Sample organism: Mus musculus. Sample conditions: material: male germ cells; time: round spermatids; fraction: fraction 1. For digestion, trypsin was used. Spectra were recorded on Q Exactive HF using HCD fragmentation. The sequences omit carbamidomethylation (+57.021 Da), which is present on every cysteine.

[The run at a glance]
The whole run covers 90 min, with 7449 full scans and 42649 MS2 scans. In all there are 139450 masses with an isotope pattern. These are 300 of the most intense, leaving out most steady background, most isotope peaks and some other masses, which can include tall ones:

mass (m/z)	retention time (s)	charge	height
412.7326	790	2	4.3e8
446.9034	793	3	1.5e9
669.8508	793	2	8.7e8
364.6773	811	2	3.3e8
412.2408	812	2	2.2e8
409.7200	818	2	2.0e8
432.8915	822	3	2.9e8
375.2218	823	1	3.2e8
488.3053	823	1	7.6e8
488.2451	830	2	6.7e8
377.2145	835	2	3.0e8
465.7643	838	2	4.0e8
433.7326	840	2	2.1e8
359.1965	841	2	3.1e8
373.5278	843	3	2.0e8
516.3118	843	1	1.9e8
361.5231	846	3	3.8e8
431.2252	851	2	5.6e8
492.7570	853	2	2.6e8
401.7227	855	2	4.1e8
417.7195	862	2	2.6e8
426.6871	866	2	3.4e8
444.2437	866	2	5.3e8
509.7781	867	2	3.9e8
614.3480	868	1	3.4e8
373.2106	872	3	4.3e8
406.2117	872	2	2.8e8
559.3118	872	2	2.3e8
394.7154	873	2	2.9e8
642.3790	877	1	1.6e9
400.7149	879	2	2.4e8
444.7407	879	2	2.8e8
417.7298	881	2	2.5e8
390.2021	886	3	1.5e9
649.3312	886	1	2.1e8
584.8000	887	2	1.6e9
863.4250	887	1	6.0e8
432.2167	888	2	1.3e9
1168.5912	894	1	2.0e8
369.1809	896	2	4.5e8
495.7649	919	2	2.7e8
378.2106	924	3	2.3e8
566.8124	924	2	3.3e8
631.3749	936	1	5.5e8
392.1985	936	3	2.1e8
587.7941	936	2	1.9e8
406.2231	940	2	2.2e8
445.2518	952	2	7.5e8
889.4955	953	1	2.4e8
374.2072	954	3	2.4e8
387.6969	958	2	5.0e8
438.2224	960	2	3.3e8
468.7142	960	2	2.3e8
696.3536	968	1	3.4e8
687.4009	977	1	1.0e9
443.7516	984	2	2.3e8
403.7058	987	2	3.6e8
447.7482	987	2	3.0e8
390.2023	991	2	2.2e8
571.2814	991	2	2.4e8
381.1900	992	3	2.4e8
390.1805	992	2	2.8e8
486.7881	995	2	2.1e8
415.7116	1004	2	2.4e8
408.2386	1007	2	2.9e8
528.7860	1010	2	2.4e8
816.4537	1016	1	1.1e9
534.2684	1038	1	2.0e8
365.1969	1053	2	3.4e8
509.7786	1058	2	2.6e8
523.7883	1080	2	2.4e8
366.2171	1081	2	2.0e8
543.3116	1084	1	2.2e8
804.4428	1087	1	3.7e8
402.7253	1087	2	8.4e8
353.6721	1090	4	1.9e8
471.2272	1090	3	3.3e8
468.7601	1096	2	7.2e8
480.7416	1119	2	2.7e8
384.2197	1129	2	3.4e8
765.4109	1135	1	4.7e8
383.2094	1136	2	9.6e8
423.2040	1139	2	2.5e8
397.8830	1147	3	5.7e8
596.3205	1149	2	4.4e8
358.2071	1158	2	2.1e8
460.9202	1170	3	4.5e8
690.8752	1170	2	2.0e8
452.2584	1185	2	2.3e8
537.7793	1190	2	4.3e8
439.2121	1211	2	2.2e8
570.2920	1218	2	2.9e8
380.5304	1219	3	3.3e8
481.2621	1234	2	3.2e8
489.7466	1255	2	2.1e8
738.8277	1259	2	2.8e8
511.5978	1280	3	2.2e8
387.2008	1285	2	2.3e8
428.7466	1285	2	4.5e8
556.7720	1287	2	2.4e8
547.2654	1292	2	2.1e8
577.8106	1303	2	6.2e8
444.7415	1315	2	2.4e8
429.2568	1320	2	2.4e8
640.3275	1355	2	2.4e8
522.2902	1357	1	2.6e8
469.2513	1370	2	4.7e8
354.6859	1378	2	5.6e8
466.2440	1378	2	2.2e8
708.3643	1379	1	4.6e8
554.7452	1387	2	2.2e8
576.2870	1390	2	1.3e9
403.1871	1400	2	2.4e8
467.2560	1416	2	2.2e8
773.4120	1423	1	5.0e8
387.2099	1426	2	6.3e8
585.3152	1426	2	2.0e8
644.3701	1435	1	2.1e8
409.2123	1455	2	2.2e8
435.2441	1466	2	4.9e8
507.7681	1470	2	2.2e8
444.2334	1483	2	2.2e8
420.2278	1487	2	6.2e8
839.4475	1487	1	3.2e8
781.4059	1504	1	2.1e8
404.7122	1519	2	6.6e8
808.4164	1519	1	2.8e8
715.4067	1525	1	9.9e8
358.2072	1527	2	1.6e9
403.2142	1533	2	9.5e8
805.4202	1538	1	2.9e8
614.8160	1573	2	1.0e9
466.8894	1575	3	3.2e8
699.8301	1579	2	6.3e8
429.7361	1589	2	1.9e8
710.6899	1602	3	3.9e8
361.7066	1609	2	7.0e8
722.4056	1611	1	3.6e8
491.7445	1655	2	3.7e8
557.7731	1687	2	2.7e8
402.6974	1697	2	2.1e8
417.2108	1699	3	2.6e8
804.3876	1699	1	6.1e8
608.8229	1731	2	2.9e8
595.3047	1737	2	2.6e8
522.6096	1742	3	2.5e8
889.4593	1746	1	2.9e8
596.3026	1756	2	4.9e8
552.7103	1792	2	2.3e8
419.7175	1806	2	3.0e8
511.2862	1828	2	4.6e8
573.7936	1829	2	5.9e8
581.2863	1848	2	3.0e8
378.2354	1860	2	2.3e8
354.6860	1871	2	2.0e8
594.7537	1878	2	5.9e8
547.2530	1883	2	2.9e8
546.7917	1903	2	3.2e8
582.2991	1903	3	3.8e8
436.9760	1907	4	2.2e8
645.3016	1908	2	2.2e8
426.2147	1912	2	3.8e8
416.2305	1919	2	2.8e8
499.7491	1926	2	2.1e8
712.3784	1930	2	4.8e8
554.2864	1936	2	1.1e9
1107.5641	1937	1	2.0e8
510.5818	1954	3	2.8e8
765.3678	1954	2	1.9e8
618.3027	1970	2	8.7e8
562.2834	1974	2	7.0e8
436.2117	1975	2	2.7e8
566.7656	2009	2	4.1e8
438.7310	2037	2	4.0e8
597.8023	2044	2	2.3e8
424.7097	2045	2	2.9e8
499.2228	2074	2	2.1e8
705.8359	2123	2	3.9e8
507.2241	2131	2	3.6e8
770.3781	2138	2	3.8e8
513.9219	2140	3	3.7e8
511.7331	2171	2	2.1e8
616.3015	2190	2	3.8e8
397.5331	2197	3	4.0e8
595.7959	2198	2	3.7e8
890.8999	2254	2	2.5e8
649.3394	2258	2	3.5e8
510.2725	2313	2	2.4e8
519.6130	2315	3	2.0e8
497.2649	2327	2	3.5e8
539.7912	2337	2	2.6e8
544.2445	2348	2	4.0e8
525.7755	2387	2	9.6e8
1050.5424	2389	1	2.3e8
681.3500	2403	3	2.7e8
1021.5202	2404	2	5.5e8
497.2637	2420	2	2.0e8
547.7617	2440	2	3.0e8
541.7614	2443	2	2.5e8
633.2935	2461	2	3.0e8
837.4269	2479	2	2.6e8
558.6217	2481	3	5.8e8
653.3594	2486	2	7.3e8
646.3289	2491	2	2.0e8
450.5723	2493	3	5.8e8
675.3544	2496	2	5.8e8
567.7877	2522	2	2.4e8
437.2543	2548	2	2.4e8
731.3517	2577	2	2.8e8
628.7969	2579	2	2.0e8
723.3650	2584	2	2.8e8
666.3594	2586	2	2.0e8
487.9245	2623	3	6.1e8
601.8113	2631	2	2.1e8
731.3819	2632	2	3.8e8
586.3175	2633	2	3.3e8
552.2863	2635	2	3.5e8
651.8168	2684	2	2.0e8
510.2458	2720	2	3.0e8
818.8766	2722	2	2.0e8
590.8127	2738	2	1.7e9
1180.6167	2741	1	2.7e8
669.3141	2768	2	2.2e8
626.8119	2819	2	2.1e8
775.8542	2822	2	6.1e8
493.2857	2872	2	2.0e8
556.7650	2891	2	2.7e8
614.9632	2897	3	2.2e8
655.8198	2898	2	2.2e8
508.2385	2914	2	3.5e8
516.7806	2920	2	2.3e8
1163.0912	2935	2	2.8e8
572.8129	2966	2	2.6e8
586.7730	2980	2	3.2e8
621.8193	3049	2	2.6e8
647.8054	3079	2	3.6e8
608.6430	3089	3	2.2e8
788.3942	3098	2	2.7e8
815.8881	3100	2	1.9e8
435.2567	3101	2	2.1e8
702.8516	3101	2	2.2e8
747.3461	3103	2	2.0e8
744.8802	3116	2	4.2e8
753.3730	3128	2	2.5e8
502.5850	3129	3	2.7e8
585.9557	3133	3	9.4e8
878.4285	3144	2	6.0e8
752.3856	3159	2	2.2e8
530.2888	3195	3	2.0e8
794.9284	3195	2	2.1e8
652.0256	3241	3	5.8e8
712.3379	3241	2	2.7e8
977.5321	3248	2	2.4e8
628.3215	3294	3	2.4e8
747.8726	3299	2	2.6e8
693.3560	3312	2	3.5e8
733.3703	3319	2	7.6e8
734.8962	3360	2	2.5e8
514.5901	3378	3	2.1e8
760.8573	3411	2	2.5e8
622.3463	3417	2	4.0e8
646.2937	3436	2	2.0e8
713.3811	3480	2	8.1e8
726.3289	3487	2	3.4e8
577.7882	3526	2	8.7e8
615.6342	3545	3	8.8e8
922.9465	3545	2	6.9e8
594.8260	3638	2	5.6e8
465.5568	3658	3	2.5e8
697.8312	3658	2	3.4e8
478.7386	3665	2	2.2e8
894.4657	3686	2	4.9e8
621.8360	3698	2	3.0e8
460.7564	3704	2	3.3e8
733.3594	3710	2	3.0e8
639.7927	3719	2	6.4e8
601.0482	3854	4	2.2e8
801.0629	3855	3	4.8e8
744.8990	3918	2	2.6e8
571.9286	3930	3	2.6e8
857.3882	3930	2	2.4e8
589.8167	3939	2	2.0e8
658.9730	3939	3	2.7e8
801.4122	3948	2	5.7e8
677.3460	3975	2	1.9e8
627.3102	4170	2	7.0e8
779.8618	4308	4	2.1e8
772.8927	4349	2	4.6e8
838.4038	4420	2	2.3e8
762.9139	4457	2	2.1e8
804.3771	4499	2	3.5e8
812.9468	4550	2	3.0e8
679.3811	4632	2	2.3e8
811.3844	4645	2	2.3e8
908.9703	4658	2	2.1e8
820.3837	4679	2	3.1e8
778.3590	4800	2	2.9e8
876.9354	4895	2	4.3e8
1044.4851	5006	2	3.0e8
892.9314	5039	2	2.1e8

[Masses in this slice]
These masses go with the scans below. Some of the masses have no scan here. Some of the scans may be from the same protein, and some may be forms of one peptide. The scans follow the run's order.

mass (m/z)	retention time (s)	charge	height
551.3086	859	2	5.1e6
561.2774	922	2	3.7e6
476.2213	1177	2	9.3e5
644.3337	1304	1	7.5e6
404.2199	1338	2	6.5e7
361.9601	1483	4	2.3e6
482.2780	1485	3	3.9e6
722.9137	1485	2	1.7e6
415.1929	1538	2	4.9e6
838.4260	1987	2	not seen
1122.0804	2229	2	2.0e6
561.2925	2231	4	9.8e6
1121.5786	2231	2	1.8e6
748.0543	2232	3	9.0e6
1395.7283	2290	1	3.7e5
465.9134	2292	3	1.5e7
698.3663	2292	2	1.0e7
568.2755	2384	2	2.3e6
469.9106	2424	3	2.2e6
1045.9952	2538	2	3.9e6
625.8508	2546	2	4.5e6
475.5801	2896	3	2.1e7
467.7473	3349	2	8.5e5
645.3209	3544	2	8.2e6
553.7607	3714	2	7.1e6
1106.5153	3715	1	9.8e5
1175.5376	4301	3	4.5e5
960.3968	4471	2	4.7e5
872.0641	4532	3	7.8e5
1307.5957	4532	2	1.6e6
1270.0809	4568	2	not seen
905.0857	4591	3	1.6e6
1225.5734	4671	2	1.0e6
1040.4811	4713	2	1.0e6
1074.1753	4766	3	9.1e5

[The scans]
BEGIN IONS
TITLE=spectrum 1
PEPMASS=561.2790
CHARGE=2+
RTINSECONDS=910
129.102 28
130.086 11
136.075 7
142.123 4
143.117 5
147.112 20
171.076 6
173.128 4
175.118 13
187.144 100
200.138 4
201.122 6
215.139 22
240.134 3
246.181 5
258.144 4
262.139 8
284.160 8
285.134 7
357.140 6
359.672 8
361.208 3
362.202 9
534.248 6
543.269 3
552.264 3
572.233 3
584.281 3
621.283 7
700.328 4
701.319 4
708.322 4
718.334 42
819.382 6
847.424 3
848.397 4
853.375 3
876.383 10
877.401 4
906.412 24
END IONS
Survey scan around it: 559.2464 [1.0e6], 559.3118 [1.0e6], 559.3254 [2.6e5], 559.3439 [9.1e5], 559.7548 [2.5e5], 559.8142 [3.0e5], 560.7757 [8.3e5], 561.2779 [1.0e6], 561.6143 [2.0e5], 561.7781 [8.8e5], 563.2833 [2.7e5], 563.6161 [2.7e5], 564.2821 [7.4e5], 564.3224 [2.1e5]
Top hit: TLSTPSGDSQK selected as M+1 (prob. 99%)
What each peak is:
mz,ion
187.144,a2+
718.334,y7+
129.102,y1-H2O+
906.412,y9+
215.139,b2+
147.112,y1+
130.086,y1-NH3+
362.202,y3+
284.160,b3-H2O+
359.672,y7++
621.283,y6+
534.248,y5+
819.382,y8+
357.140,int. PSGD
201.122,int. LS
173.128,int. LS-CO
258.144,y2-NH3+
700.328,y7-H2O+
572.233,int. PSGDSQ
552.264,p-NH3++

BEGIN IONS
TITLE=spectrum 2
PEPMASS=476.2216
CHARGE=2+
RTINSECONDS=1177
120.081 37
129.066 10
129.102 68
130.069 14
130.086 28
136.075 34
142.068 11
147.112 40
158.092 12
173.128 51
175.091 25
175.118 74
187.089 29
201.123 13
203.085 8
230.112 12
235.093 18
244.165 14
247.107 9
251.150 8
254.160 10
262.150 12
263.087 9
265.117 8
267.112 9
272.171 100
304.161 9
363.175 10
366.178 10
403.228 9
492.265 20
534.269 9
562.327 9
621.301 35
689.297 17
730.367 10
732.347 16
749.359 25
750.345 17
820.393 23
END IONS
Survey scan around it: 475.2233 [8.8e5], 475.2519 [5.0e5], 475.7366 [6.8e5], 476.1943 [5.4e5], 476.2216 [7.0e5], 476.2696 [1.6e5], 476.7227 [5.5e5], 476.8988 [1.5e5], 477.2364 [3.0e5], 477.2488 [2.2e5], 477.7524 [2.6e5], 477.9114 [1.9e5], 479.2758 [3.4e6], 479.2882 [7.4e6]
Top hit: MAQSMVER (prob. 99%)
What each peak is:
mz,ion
175.118,y1+
621.301,y5+
175.091,a2+
749.359,y6+
820.393,y7+
158.092,y1-NH3+
366.178,y6-H2O++
304.161,y2+
403.228,y3+
534.269,y4+
203.085,b2+

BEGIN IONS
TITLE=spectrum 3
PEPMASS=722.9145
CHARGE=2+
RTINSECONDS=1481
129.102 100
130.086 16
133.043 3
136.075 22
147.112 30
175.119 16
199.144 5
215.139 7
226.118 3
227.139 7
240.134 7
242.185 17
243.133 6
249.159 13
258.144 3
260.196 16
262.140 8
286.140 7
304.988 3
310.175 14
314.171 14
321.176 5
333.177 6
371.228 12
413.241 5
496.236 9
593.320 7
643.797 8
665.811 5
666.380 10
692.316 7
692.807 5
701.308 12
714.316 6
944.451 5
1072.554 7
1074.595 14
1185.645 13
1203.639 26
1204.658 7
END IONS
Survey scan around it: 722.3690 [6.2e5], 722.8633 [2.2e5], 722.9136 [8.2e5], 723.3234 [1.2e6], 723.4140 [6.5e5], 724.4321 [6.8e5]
Top hit: LKESEEKEVLLK (prob. 99%)
What each peak is:
mz,ion
129.102,y1-H2O+
147.112,y1+
1203.639,y10+
242.185,b2+
260.196,y2+
130.086,y1-NH3+
1074.595,y9+
1185.645,b10+
371.228,b3+
666.380,y11++
593.320,b10++
1072.554,b9+

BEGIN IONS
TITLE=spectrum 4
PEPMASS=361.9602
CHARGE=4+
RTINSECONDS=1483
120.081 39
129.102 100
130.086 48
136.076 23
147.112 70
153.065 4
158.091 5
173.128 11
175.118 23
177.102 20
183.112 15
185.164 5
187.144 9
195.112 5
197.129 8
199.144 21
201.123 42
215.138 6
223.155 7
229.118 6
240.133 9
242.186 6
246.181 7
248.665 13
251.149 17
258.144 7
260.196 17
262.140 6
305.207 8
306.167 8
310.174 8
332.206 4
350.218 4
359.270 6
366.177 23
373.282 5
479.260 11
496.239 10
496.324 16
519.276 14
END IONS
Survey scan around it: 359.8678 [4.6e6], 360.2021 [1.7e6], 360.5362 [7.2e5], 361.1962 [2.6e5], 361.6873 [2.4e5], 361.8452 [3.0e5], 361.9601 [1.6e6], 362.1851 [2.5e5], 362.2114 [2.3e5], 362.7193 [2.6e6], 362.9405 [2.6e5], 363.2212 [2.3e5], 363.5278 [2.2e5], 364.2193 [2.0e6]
The same neutral mass as scan 3, in a different charge state and at about the same time. Shared peaks include scan 3's b2+, y1+ and y2+.
Top hit: LKESEEKEVLLK (prob. 90%)
What each peak is:
mz,ion
129.102,y1-H2O+
147.112,y1+
130.086,y1-NH3+
260.196,y2+
187.144,y3++
242.186,b2+
373.282,y3+

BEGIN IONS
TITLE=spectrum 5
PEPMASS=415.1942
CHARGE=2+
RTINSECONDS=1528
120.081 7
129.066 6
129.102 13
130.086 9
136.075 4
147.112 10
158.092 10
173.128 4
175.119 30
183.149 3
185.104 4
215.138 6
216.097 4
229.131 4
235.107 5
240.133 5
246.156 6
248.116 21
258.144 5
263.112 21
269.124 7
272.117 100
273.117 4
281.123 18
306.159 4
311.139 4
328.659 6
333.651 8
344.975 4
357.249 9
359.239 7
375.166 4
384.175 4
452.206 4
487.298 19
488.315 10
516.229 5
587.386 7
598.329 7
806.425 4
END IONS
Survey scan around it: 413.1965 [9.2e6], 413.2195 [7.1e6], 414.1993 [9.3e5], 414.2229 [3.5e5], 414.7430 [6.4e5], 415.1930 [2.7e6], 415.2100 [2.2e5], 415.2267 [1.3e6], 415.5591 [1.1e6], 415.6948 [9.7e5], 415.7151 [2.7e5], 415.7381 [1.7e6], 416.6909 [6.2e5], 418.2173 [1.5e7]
Top hit: none found

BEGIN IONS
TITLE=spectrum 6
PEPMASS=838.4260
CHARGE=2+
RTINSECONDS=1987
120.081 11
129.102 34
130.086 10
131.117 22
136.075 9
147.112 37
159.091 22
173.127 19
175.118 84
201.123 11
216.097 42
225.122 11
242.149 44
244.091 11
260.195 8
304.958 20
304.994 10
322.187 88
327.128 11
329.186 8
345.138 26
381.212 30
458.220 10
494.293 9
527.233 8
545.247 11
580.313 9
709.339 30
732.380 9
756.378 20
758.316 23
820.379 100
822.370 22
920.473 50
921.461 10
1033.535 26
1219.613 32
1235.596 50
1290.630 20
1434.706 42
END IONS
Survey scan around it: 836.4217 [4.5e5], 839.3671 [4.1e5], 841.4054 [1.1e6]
Top hit: IQGSAGEISTSQEQLK (prob. 99%)
What each peak is:
mz,ion
920.473,y8+
242.149,b2+
216.097,int. GSA
1434.706,y14+
147.112,y1+
129.102,y1-H2O+
1219.613,y11+
709.339,y14-NH3++
345.138,int. SQE
1033.535,y9+
756.378,b8+
1290.630,y12+
225.122,b2-NH3+
327.128,int. SQE-H2O
130.086,y1-NH3+
732.380,y6+
260.195,y2+

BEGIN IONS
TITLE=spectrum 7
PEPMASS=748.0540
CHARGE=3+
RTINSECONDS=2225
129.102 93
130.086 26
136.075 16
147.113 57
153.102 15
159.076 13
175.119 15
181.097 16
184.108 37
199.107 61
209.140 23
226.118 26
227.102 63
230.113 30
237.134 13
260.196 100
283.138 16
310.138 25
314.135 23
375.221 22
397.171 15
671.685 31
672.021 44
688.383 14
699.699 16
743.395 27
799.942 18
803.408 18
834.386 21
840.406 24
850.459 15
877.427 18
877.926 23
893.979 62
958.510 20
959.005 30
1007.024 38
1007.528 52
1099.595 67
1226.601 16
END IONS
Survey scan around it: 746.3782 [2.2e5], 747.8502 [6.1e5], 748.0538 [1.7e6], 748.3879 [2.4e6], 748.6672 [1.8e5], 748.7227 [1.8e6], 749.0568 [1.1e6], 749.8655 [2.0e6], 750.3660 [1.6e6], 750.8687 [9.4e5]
Top hit: AGTPESTLSGNKPAKDEALDLK (prob. 99%)
What each peak is:
mz,ion
260.196,y2+
129.102,y1-H2O+
1099.595,y10+
227.102,int. PE
893.979,y17++
199.107,int. TP
147.113,y1+
1007.528,y19++ 13C
672.021,y19+++ 13C
1007.024,y19++
671.685,y19+++
959.005,y18++ 13C
230.113,b3+
743.395,y14++
130.086,y1-NH3+
877.926,b18++
314.135,int. PES
375.221,y3+
958.510,y18++
803.408,y7+
799.942,y15++
181.097,int. TP-H2O
850.459,y16++
688.383,y6+
159.076,int. GT

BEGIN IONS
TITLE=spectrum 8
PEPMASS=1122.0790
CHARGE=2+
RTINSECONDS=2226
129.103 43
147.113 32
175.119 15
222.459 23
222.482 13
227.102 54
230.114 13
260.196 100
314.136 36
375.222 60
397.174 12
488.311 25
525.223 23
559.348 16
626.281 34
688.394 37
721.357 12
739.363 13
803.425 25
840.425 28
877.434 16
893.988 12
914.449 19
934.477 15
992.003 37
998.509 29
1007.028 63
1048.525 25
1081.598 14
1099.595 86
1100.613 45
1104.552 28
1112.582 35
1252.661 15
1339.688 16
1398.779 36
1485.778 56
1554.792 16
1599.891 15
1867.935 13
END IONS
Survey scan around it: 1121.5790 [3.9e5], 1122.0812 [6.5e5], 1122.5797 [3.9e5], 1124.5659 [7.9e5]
Top hit: AGTPESTLSGNKPAKDEALDLK selected as M+1 (prob. 99%)
What each peak is:
mz,ion
260.196,y2+
1099.595,y10+
1007.028,y19++
375.222,y3+
1485.778,y14+
227.102,int. PE
129.103,y1-H2O+
992.003,b20++
688.394,y6+
314.136,int. PES
1398.779,y13+
1112.582,p-H2O++
626.281,b7-H2O+
147.113,y1+
998.509,y19-NH3++
803.425,y7+
488.311,y4+
1048.525,b21++
525.223,b6-H2O+
1554.792,b16+
559.348,y5+
934.477,b19++
1081.598,y10-H2O+
739.363,b8-H2O+
1867.935,b19+
230.114,b3+
893.988,y17++

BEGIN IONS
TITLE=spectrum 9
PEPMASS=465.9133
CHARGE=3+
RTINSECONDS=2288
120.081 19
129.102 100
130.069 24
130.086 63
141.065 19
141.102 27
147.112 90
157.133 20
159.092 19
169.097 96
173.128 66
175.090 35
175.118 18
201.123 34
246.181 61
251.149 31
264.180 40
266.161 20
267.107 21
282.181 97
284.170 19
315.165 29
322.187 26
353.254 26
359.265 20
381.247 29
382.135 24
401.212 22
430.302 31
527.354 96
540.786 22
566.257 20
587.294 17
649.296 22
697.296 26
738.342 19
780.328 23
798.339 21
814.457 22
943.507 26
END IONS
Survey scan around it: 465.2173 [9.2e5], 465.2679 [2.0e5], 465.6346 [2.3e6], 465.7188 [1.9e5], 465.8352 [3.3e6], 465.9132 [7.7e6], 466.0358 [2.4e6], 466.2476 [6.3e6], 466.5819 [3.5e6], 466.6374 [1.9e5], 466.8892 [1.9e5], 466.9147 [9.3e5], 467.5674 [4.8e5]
Top hit: MALHEDTAPALVK (prob. 99%)
What each peak is:
mz,ion
129.102,y1-H2O+
282.181,int. PAL
527.354,y5+
147.112,y1+
130.086,y1-NH3+
246.181,y2+
264.180,y5++
175.090,a2+
430.302,y4+
381.247,int. PALV
322.187,int. ALH
943.507,y9+
697.296,b6+
382.135,int. HED
780.328,b7-H2O+
540.786,y10++
798.339,b7+
359.265,y3+

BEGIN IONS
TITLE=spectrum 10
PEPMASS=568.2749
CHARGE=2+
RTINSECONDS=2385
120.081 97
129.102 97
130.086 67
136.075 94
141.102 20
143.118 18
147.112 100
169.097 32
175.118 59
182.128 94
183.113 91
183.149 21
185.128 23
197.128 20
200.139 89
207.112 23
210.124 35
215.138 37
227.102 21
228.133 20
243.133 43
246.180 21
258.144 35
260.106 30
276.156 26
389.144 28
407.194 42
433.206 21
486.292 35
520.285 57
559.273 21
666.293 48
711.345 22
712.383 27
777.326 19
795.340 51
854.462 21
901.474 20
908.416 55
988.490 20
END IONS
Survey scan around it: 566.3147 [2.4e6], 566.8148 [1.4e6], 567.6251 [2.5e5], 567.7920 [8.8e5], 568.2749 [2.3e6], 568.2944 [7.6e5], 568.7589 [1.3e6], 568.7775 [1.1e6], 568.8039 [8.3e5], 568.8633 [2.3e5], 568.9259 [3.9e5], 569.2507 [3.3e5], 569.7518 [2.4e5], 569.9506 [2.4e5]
Top hit: QVLEMQMEK (prob. 99%)
What each peak is:
mz,ion
147.112,y1+
129.102,y1-H2O+
200.139,a2+
130.086,y1-NH3+
908.416,y7+
795.340,y6+
666.293,y5+
407.194,y3+
258.144,y2-H2O+
210.124,b2-H2O+
389.144,int. EMQ
276.156,y2+
711.345,b6-H2O+
559.273,p-H2O++
228.133,b2+
777.326,y6-H2O+

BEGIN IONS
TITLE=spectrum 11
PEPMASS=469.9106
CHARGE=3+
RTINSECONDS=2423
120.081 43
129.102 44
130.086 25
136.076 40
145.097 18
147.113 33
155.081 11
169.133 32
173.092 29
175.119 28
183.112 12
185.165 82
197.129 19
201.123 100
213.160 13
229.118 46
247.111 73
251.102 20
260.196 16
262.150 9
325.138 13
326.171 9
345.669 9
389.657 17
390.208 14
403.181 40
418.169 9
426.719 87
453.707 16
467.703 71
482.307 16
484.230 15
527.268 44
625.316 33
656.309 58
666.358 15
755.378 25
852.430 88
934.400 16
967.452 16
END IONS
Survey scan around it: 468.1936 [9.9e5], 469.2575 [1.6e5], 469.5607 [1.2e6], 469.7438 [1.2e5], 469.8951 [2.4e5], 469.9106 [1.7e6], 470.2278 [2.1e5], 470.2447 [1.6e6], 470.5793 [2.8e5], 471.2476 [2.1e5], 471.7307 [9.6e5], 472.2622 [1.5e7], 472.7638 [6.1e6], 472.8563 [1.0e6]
Top hit: VIDLDPVEHQSR (prob. 99%)
What each peak is:
mz,ion
852.430,y7+
426.719,y7++
185.165,a2+
656.309,y5+
527.268,y4+
175.119,y1+
755.378,y6+
967.452,y8+
484.230,y8++
390.208,y3+
213.160,b2+
326.171,int. LDP
262.150,y2+

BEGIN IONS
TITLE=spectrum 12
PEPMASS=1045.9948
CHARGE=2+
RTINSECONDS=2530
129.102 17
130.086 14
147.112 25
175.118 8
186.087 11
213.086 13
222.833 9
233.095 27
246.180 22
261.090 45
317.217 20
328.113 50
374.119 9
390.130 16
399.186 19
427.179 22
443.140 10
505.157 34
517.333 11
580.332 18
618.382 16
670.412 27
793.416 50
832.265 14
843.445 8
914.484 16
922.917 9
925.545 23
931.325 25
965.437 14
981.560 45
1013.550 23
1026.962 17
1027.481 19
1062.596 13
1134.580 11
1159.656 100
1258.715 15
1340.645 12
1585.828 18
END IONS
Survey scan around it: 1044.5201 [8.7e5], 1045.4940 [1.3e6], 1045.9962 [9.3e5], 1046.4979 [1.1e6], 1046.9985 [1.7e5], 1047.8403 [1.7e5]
Top hit: unassigned

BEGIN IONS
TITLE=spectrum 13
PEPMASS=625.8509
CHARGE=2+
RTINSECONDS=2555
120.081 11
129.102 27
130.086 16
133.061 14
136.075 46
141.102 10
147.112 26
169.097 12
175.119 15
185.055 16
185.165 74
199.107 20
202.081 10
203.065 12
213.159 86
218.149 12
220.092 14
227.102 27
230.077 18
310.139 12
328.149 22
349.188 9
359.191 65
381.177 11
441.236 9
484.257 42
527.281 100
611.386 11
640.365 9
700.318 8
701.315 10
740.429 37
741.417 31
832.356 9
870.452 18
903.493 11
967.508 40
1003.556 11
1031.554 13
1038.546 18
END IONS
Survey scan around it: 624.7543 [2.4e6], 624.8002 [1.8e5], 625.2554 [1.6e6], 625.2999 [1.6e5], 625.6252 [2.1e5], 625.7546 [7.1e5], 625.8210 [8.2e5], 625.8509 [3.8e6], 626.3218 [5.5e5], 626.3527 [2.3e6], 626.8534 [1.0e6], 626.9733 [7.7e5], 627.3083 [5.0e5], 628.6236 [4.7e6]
Top hit: VLAPETIPAPDK (prob. 99%)
What each peak is:
mz,ion
527.281,y5+
213.159,b2+
185.165,a2+
359.191,y3+
484.257,y9++
967.508,y9+
741.417,y7+
129.102,y1-H2O+
227.102,int. PE
147.112,y1+
328.149,int. PET
199.107,int. PE-CO
870.452,y8+
1038.546,y10+
130.086,y1-NH3+
169.097,int. AP
310.139,int. PET-H2O
381.177,int. PAPD
141.102,int. AP-CO
441.236,int. PETI
640.365,y6+

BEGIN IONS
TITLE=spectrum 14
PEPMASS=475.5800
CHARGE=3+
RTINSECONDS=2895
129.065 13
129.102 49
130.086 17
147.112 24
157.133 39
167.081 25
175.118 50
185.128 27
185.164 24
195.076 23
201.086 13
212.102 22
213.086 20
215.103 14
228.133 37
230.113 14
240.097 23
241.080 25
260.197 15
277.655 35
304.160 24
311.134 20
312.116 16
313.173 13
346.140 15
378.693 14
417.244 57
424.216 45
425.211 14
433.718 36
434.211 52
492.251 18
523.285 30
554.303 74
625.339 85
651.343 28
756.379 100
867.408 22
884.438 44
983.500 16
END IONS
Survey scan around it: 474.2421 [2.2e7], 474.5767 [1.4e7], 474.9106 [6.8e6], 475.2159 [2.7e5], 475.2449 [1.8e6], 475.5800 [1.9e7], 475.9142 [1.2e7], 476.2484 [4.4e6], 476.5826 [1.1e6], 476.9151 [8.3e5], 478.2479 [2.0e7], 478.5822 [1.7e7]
Top hit: QEALVQMAHLER (prob. 99%)
What each peak is:
mz,ion
756.379,y6+
625.339,y5+
554.303,y4+
417.244,y3+
434.211,y7-NH3++
175.118,y1+
424.216,b4-H2O+
884.438,y7+
157.133,int. AL-CO
228.133,int. VQ
433.718,y7-H2O++
277.655,y4++
523.285,b5-H2O+
651.343,b6-H2O+
185.128,int. AL
241.080,b2-NH3+
304.160,y2+
240.097,b2-H2O+
867.408,y7-NH3+
311.134,b3-H2O+
492.251,y8++
983.500,y8+
312.116,b3-NH3+
230.113,a2+
378.693,y6++
313.173,y5++
201.086,int. EA

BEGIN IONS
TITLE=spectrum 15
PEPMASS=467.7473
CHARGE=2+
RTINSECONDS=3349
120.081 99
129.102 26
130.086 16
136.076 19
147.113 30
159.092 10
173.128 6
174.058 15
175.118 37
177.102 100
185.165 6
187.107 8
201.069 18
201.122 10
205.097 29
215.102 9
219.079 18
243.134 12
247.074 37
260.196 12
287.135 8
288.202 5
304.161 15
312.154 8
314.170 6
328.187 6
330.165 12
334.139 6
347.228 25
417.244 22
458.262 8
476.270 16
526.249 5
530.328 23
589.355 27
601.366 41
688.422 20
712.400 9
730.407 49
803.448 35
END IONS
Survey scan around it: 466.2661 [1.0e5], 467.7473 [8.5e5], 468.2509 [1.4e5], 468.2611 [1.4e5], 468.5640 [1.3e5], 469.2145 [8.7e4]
Top hit: MDVLESLK (prob. 99%)
What each peak is:
mz,ion
247.074,b2+
803.448,y7+
147.113,y1+
589.355,y5+
129.102,y1-H2O+
347.228,y3+
688.422,y6+
219.079,a2+
130.086,y1-NH3+
476.270,y4+
260.196,y2+
330.165,int. LES
458.262,y4-H2O+
312.154,int. LES-H2O
328.187,int. DVL

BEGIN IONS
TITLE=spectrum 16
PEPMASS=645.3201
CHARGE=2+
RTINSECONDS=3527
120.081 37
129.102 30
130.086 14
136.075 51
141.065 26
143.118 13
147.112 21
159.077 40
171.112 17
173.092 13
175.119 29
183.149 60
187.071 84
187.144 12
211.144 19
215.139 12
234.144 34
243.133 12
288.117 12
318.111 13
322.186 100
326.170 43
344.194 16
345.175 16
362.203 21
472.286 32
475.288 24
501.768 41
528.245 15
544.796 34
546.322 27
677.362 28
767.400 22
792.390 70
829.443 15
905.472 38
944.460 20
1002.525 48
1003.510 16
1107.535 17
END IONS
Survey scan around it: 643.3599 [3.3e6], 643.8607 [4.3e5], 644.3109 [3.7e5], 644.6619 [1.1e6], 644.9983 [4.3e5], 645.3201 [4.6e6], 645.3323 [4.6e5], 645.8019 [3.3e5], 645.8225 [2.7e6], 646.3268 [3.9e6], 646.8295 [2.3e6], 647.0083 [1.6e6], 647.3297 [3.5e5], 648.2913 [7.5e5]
Top hit: GETPLDMALQSK (prob. 99%)
What each peak is:
mz,ion
187.071,b2+
792.390,y7+
183.149,int. PL-CO
1002.525,y9+
326.170,int. PLD
501.768,y9++
159.077,a2+
905.472,y8+
234.144,y2+
129.102,y1-H2O+
677.362,y6+
546.322,y5+
475.288,y4+
362.203,y3+
147.112,y1+
211.144,int. PL
345.175,y3-NH3+
344.194,y3-H2O+
528.245,int. PLDMA
130.086,y1-NH3+
318.111,int. DMA
288.117,b3+

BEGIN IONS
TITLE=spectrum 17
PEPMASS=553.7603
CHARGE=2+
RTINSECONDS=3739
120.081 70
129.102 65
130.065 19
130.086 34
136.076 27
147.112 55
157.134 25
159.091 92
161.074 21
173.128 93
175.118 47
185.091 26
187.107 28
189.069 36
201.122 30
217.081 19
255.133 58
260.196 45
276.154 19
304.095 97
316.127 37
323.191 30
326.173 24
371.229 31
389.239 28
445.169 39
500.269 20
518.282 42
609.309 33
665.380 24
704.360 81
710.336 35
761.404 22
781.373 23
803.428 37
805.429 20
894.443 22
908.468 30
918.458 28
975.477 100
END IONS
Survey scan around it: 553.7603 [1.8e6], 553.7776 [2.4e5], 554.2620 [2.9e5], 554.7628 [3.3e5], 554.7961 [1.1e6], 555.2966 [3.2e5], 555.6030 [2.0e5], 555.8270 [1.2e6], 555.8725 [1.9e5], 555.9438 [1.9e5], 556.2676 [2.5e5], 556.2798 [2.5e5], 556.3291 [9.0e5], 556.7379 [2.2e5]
Top hit: MGDVWEELK (prob. 99%)
What each peak is:
mz,ion
975.477,y8+
304.095,b3+
159.091,Imm-W
704.360,y5+
129.102,y1-H2O+
147.112,y1+
260.196,y2+
518.282,y4+
445.169,int. WEE
316.127,int. WE
803.428,y6+
189.069,b2+
130.086,y1-NH3+
371.229,y3-H2O+
918.458,y7+
389.239,y3+
161.074,a2+
500.269,y4-H2O+

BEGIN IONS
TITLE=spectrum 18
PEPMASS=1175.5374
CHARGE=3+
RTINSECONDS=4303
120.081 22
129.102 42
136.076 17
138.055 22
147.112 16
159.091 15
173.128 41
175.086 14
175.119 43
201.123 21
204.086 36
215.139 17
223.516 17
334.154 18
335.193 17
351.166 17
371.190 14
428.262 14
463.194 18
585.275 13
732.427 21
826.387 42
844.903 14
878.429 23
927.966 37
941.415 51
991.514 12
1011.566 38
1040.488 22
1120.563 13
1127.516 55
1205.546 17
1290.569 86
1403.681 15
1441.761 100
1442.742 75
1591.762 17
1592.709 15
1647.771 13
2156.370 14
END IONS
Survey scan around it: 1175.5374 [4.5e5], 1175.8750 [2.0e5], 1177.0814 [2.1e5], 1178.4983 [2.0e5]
Top hit: TVSTDVEKESEGAAENVDASTLYSVDTNFESTK selected as M+1 (prob. 90%)
What each peak is:
mz,ion
1290.569,y11+
1127.516,y10+
941.415,y8+
826.387,y7+
129.102,y1-H2O+
173.128,a2+
120.081,Imm-F
1040.488,y9+
201.123,b2+
136.076,Imm-Y
335.193,y3+
215.139,int. TL
1591.762,y14+
1205.546,b11+
147.112,y1+
1403.681,y12+
371.190,b4-H2O+

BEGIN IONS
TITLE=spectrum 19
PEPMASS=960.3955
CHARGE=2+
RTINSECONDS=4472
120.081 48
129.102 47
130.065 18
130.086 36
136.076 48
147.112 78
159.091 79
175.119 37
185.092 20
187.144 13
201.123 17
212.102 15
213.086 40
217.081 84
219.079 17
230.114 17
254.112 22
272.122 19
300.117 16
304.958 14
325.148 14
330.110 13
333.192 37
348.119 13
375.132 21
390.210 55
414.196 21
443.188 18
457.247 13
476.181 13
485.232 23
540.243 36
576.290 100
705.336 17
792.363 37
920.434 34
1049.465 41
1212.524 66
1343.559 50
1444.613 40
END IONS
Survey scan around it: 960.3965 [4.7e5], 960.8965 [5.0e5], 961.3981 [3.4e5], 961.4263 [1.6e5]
Top hit: TN(+0.98)MQTMYEQSEWGWK (prob. 98%)
What each peak is:
mz,ion
576.290,y4+
217.081,b2+
159.091,Imm-W
147.112,y1+
1212.524,y9+
390.210,y3+
1343.559,y10+
136.076,Imm-Y
129.102,y1-H2O+
1049.465,y8+
1444.613,y11+
792.363,y6+
333.192,y2+
130.086,y1-NH3+
920.434,y7+
375.132,int. N(+0.98)MQ
230.114,int. QT
705.336,y5+
212.102,int. QT-H2O
476.181,b4+
330.110,b3-H2O+
348.119,b3+

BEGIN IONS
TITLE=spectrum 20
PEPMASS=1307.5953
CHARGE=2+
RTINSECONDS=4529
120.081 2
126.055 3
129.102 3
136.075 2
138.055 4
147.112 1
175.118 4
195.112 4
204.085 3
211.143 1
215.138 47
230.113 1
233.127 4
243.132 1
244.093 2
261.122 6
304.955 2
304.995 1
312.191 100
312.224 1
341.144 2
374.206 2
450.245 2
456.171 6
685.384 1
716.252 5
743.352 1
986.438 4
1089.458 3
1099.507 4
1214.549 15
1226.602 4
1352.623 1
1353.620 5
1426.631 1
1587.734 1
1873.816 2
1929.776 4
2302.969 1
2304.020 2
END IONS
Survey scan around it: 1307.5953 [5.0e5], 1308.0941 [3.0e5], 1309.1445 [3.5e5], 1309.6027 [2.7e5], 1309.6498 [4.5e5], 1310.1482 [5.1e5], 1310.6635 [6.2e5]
Top hit: LKEEQDQDLDPDQDMEPYLPPV (prob. 90%)
What each peak is:
mz,ion
312.191,y3+
215.138,y2+
1214.549,b10+
456.171,int. DPDQ
261.122,int. PY
716.252,int. PDQDME
233.127,int. PY-CO
986.438,b8+
1099.507,b9+
195.112,int. PP
1929.776,b16+
136.075,Imm-Y
341.144,int. PDQ
374.206,int. PYL
244.093,int. QD
2302.969,b19+
1426.631,b12+
743.352,b6+
685.384,y6+
211.143,int. LP

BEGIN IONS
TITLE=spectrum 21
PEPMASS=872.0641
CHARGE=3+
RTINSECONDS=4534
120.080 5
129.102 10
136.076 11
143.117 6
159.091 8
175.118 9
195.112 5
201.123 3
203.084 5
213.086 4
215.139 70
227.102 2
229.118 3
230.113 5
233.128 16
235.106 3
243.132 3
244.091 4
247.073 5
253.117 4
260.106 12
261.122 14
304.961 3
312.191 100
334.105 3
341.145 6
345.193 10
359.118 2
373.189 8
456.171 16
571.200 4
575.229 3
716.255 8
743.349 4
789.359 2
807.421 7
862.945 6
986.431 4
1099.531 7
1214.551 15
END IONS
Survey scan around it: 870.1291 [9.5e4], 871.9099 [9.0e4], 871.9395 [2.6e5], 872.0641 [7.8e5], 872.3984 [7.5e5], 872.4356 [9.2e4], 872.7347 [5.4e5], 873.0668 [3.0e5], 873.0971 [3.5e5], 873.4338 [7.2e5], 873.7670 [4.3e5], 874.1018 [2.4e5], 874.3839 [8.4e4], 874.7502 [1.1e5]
Same neutral mass as scan 20, at another charge and at about the same time. Recurring here: scan 20's b6+, b8+, b9+, b10+, y2+ and y3+.
Top hit: LKEEQDQDLDPDQDMEPYLPPV (prob. 90%)
What each peak is:
mz,ion
312.191,y3+
215.139,y2+
233.128,int. PY-CO
456.171,int. DPDQ
1214.551,b10+
261.122,int. PY
136.076,Imm-Y
716.255,int. PDQDME
1099.531,b9+
341.145,int. PDQ
195.112,int. PP
247.073,int. DM
743.349,b6+
986.431,b8+
244.091,int. QD
213.086,int. DP
201.123,int. DL-CO
229.118,int. DL
359.118,int. DQD
227.102,int. EP

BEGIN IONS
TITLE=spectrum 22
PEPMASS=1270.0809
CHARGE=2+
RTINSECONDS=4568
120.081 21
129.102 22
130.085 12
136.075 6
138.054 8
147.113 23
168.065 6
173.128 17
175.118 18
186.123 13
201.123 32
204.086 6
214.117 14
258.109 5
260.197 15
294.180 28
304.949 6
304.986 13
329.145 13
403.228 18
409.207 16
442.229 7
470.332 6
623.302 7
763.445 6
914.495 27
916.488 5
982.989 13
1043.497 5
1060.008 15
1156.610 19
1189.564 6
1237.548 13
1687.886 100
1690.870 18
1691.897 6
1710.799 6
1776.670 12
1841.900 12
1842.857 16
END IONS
Top hit: unknown

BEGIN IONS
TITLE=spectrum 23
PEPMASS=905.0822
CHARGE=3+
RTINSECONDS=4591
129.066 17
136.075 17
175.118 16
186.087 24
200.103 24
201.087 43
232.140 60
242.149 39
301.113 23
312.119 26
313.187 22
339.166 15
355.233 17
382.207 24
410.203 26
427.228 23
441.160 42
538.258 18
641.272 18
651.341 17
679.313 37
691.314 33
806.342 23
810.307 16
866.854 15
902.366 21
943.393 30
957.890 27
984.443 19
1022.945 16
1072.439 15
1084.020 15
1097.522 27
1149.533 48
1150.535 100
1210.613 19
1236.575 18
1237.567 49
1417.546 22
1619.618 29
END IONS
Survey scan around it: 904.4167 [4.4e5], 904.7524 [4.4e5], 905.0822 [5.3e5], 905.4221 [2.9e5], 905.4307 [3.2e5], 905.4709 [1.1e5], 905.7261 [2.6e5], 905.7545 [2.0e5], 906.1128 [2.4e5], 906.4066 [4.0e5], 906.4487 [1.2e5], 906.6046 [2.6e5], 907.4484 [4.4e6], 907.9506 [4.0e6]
Top hit: GAANLQLIQALSDSEEEHDSAWDGR selected as M+1 (prob. 70%); alternatively GAANLQ(+0.98)LIQALSDSEEEHDSAWDGR (prob. 20%)
What each peak is for the leading candidate:
mz,ion
232.140,y2+
242.149,int. LQ
691.314,y6+
943.393,y8+
1619.618,y14+
957.890,y17-NH3++
410.203,b5-NH3+
200.103,b3+
186.087,int. AN
427.228,b5+
806.342,y7+
313.187,int. IQA
1417.546,y12+
902.366,y16++
538.258,b6-NH3+
355.233,int. LQL
651.341,b7-NH3+
129.066,b2+
175.118,y1+
1022.945,y18++
810.307,y14++
1072.439,y9+
866.854,y15++

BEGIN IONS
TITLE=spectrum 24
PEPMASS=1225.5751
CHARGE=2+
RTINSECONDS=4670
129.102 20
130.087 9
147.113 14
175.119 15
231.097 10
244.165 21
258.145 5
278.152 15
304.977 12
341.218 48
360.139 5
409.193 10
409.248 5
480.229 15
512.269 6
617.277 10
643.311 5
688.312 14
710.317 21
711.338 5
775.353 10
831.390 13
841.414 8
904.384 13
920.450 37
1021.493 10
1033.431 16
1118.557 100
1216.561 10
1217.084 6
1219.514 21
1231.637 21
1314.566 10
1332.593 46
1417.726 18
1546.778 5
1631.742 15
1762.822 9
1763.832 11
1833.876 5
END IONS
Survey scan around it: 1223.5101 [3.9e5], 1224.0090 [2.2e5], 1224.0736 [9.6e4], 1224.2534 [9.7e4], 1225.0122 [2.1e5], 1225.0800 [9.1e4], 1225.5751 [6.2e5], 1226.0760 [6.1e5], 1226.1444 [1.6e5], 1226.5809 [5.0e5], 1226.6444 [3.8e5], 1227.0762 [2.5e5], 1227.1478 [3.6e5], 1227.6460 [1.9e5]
Top hit: KETEEASEEWLPTPITEAMMK (prob. 99%)
What each peak is:
mz,ion
1118.557,y10+
1332.593,b11+
920.450,y8+
710.317,y6+
1231.637,y11+
1219.514,b10+
129.102,y1-H2O+
1417.726,y12+
1033.431,b9+
278.152,y2+
480.229,y4+
147.113,y1+
688.312,b6+
904.384,b8+
1763.832,y15+ 13C
409.193,y3+
617.277,b5+
1216.561,p-H2O++
231.097,int. ET
775.353,b7+
1021.493,y9+
1314.566,b11-H2O+
130.087,y1-NH3+
1762.822,y15+
512.269,int. PITEA
1217.084,p-NH3++
1546.778,y13+
1833.876,y16+
360.139,int. ETE
258.145,b2+
643.311,int. PITEAM

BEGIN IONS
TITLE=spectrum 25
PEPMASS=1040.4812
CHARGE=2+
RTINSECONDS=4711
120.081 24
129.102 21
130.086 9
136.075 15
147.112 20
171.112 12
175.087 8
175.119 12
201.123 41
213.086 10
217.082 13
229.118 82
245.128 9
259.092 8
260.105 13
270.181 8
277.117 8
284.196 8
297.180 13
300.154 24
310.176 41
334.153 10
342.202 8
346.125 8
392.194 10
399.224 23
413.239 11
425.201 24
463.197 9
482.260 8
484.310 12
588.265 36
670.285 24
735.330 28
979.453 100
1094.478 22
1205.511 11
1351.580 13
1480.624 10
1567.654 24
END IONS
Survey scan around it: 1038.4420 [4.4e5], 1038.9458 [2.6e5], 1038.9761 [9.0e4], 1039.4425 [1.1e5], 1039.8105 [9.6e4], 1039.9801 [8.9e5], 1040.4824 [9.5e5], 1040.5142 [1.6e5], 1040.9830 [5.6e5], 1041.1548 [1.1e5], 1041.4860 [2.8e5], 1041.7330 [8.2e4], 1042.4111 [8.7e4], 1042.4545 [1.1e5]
Top hit: VELGLSEEQDPFFYDYK selected as M+1 (prob. 99%)
What each peak is:
mz,ion
979.453,y7+
229.118,b2+
310.176,y2+
201.123,a2+
588.265,y4+
735.330,y5+
1567.654,y12+
300.154,int. ELG
120.081,Imm-F
670.285,int. PFFYD
425.201,y3+
399.224,b4+
1094.478,y8+
129.102,y1-H2O+
147.112,y1+
136.075,Imm-Y
1351.580,y10+
217.082,int. SE
171.112,int. LG
1205.511,y9-NH3+
413.239,int. ELGL
392.194,int. PFF
213.086,int. DP
1480.624,y11+
130.086,y1-NH3+
245.128,int. PF
346.125,int. SEE
259.092,int. EE
284.196,int. LGL
342.202,b3+

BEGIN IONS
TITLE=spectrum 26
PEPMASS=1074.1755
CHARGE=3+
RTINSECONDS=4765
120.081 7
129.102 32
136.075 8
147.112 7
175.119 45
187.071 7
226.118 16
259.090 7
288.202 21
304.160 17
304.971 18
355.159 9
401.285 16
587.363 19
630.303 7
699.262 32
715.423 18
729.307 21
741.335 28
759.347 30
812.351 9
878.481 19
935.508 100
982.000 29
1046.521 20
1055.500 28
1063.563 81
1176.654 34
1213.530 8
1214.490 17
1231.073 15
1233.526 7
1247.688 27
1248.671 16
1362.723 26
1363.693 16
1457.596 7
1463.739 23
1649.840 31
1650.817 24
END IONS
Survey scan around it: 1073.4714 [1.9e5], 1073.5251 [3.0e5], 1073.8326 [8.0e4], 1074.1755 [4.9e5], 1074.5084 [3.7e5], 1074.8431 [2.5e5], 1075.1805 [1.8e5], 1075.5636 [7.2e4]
Top hit: DKEEKEPPMEEDIGETDALQGYQWLLR selected as M+1 (prob. 99%)
What each peak is:
mz,ion
935.508,y7+
1063.563,y8+
175.119,y1+
1176.654,y9+
699.262,int. PPMEED
1649.840,y14+
759.347,b6+
741.335,b6-H2O+
1247.688,y10+
1362.723,y11+
1463.739,y12+
729.307,b12++
288.202,y2+
1046.521,y8-NH3+
587.363,y4+
878.481,y6+
715.423,y5+
226.118,b2-H2O+
401.285,y3+
1231.073,y21++
355.159,b3-H2O+
1213.530,b10+
136.075,Imm-Y
259.090,int. EE
1457.596,b12+
630.303,b5+
187.071,int. GE

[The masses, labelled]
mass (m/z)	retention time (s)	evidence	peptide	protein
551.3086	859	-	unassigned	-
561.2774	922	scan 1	TLSTPSGDSQK selected as M+1	Sh3d21
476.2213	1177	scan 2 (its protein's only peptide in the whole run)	MAQSMVER	Ankmy1 (rests on one peptide)
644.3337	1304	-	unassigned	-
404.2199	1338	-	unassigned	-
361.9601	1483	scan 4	LKESEEKEVLLK	Ppp4r3a
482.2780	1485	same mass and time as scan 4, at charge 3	LKESEEKEVLLK	Ppp4r3a
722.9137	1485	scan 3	LKESEEKEVLLK	Ppp4r3a
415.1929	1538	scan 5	unassigned	-
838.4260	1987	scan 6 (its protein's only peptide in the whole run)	IQGSAGEISTSQEQLK	Znfx1 (rests on one peptide)
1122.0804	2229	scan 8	AGTPESTLSGNKPAKDEALDLK selected as M+1	Sh3d21
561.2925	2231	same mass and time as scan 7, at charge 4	AGTPESTLSGNKPAKDEALDLK	Sh3d21
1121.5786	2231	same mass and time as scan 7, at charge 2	AGTPESTLSGNKPAKDEALDLK	Sh3d21
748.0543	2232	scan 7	AGTPESTLSGNKPAKDEALDLK	Sh3d21
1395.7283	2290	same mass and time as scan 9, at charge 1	MALHEDTAPALVK	Sh3d21
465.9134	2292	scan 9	MALHEDTAPALVK	Sh3d21
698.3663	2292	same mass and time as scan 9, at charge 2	MALHEDTAPALVK	Sh3d21
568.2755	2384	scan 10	QVLEMQMEK	Mad1l1
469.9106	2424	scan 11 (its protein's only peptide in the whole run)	VIDLDPVEHQSR	Rpgrip1 (rests on one peptide)
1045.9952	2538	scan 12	unassigned	-
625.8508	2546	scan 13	VLAPETIPAPDK	Sh3d21
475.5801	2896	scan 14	QEALVQMAHLER	Lrrc23
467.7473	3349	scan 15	MDVLESLK	Sh3d21
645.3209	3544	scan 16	GETPLDMALQSK	Zdhhc13
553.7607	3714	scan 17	MGDVWEELK	Sh3d21
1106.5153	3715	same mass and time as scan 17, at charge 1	MGDVWEELK	Sh3d21
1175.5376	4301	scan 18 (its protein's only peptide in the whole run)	TVSTDVEKESEGAAENVDASTLYSVDTNFESTK selected as M+1	Ankmy1 (rests on one peptide)
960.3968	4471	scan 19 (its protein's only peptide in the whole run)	TN(+0.98)MQTMYEQSEWGWK	Naa40 (rests on one peptide)
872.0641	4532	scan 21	LKEEQDQDLDPDQDMEPYLPPV	Lrrc23
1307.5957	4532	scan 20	LKEEQDQDLDPDQDMEPYLPPV	Lrrc23
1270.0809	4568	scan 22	unassigned	-
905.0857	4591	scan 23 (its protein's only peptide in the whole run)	GAANLQLIQALSDSEEEHDSAWDGR selected as M+1 (uncertain)	Dcaf11 (rests on one peptide)
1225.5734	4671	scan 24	KETEEASEEWLPTPITEAMMK	Lrrc23
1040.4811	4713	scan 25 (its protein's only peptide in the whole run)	VELGLSEEQDPFFYDYK selected as M+1	Ankmy1 (rests on one peptide)
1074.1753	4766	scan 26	DKEEKEPPMEEDIGETDALQGYQWLLR selected as M+1	Ints1

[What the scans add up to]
- Scans 1, 7, 8, 9, 13, 15 and 17: 6 peptides of SH3 domain-containing protein 21 (Sh3d21, Q7TSG5). These scans cover residues 173-183, 249-260, 289-323, 482-489 and 510-518 of its 549 residues.
- Scans 2, 18 and 25: 3 peptides of Ankyrin repeat and MYND domain-containing protein 1 (Ankmy1, Q8C0W1). These scans cover residues 130-146, 411-443 and 482-489 of its 906 residues.
- Scans 14, 20, 21 and 24: 3 peptides of Leucine-rich repeat-containing protein 23 (Lrrc23, O35125). These scans cover residues 31-51, 287-298 and 319-340 of its 340 residues.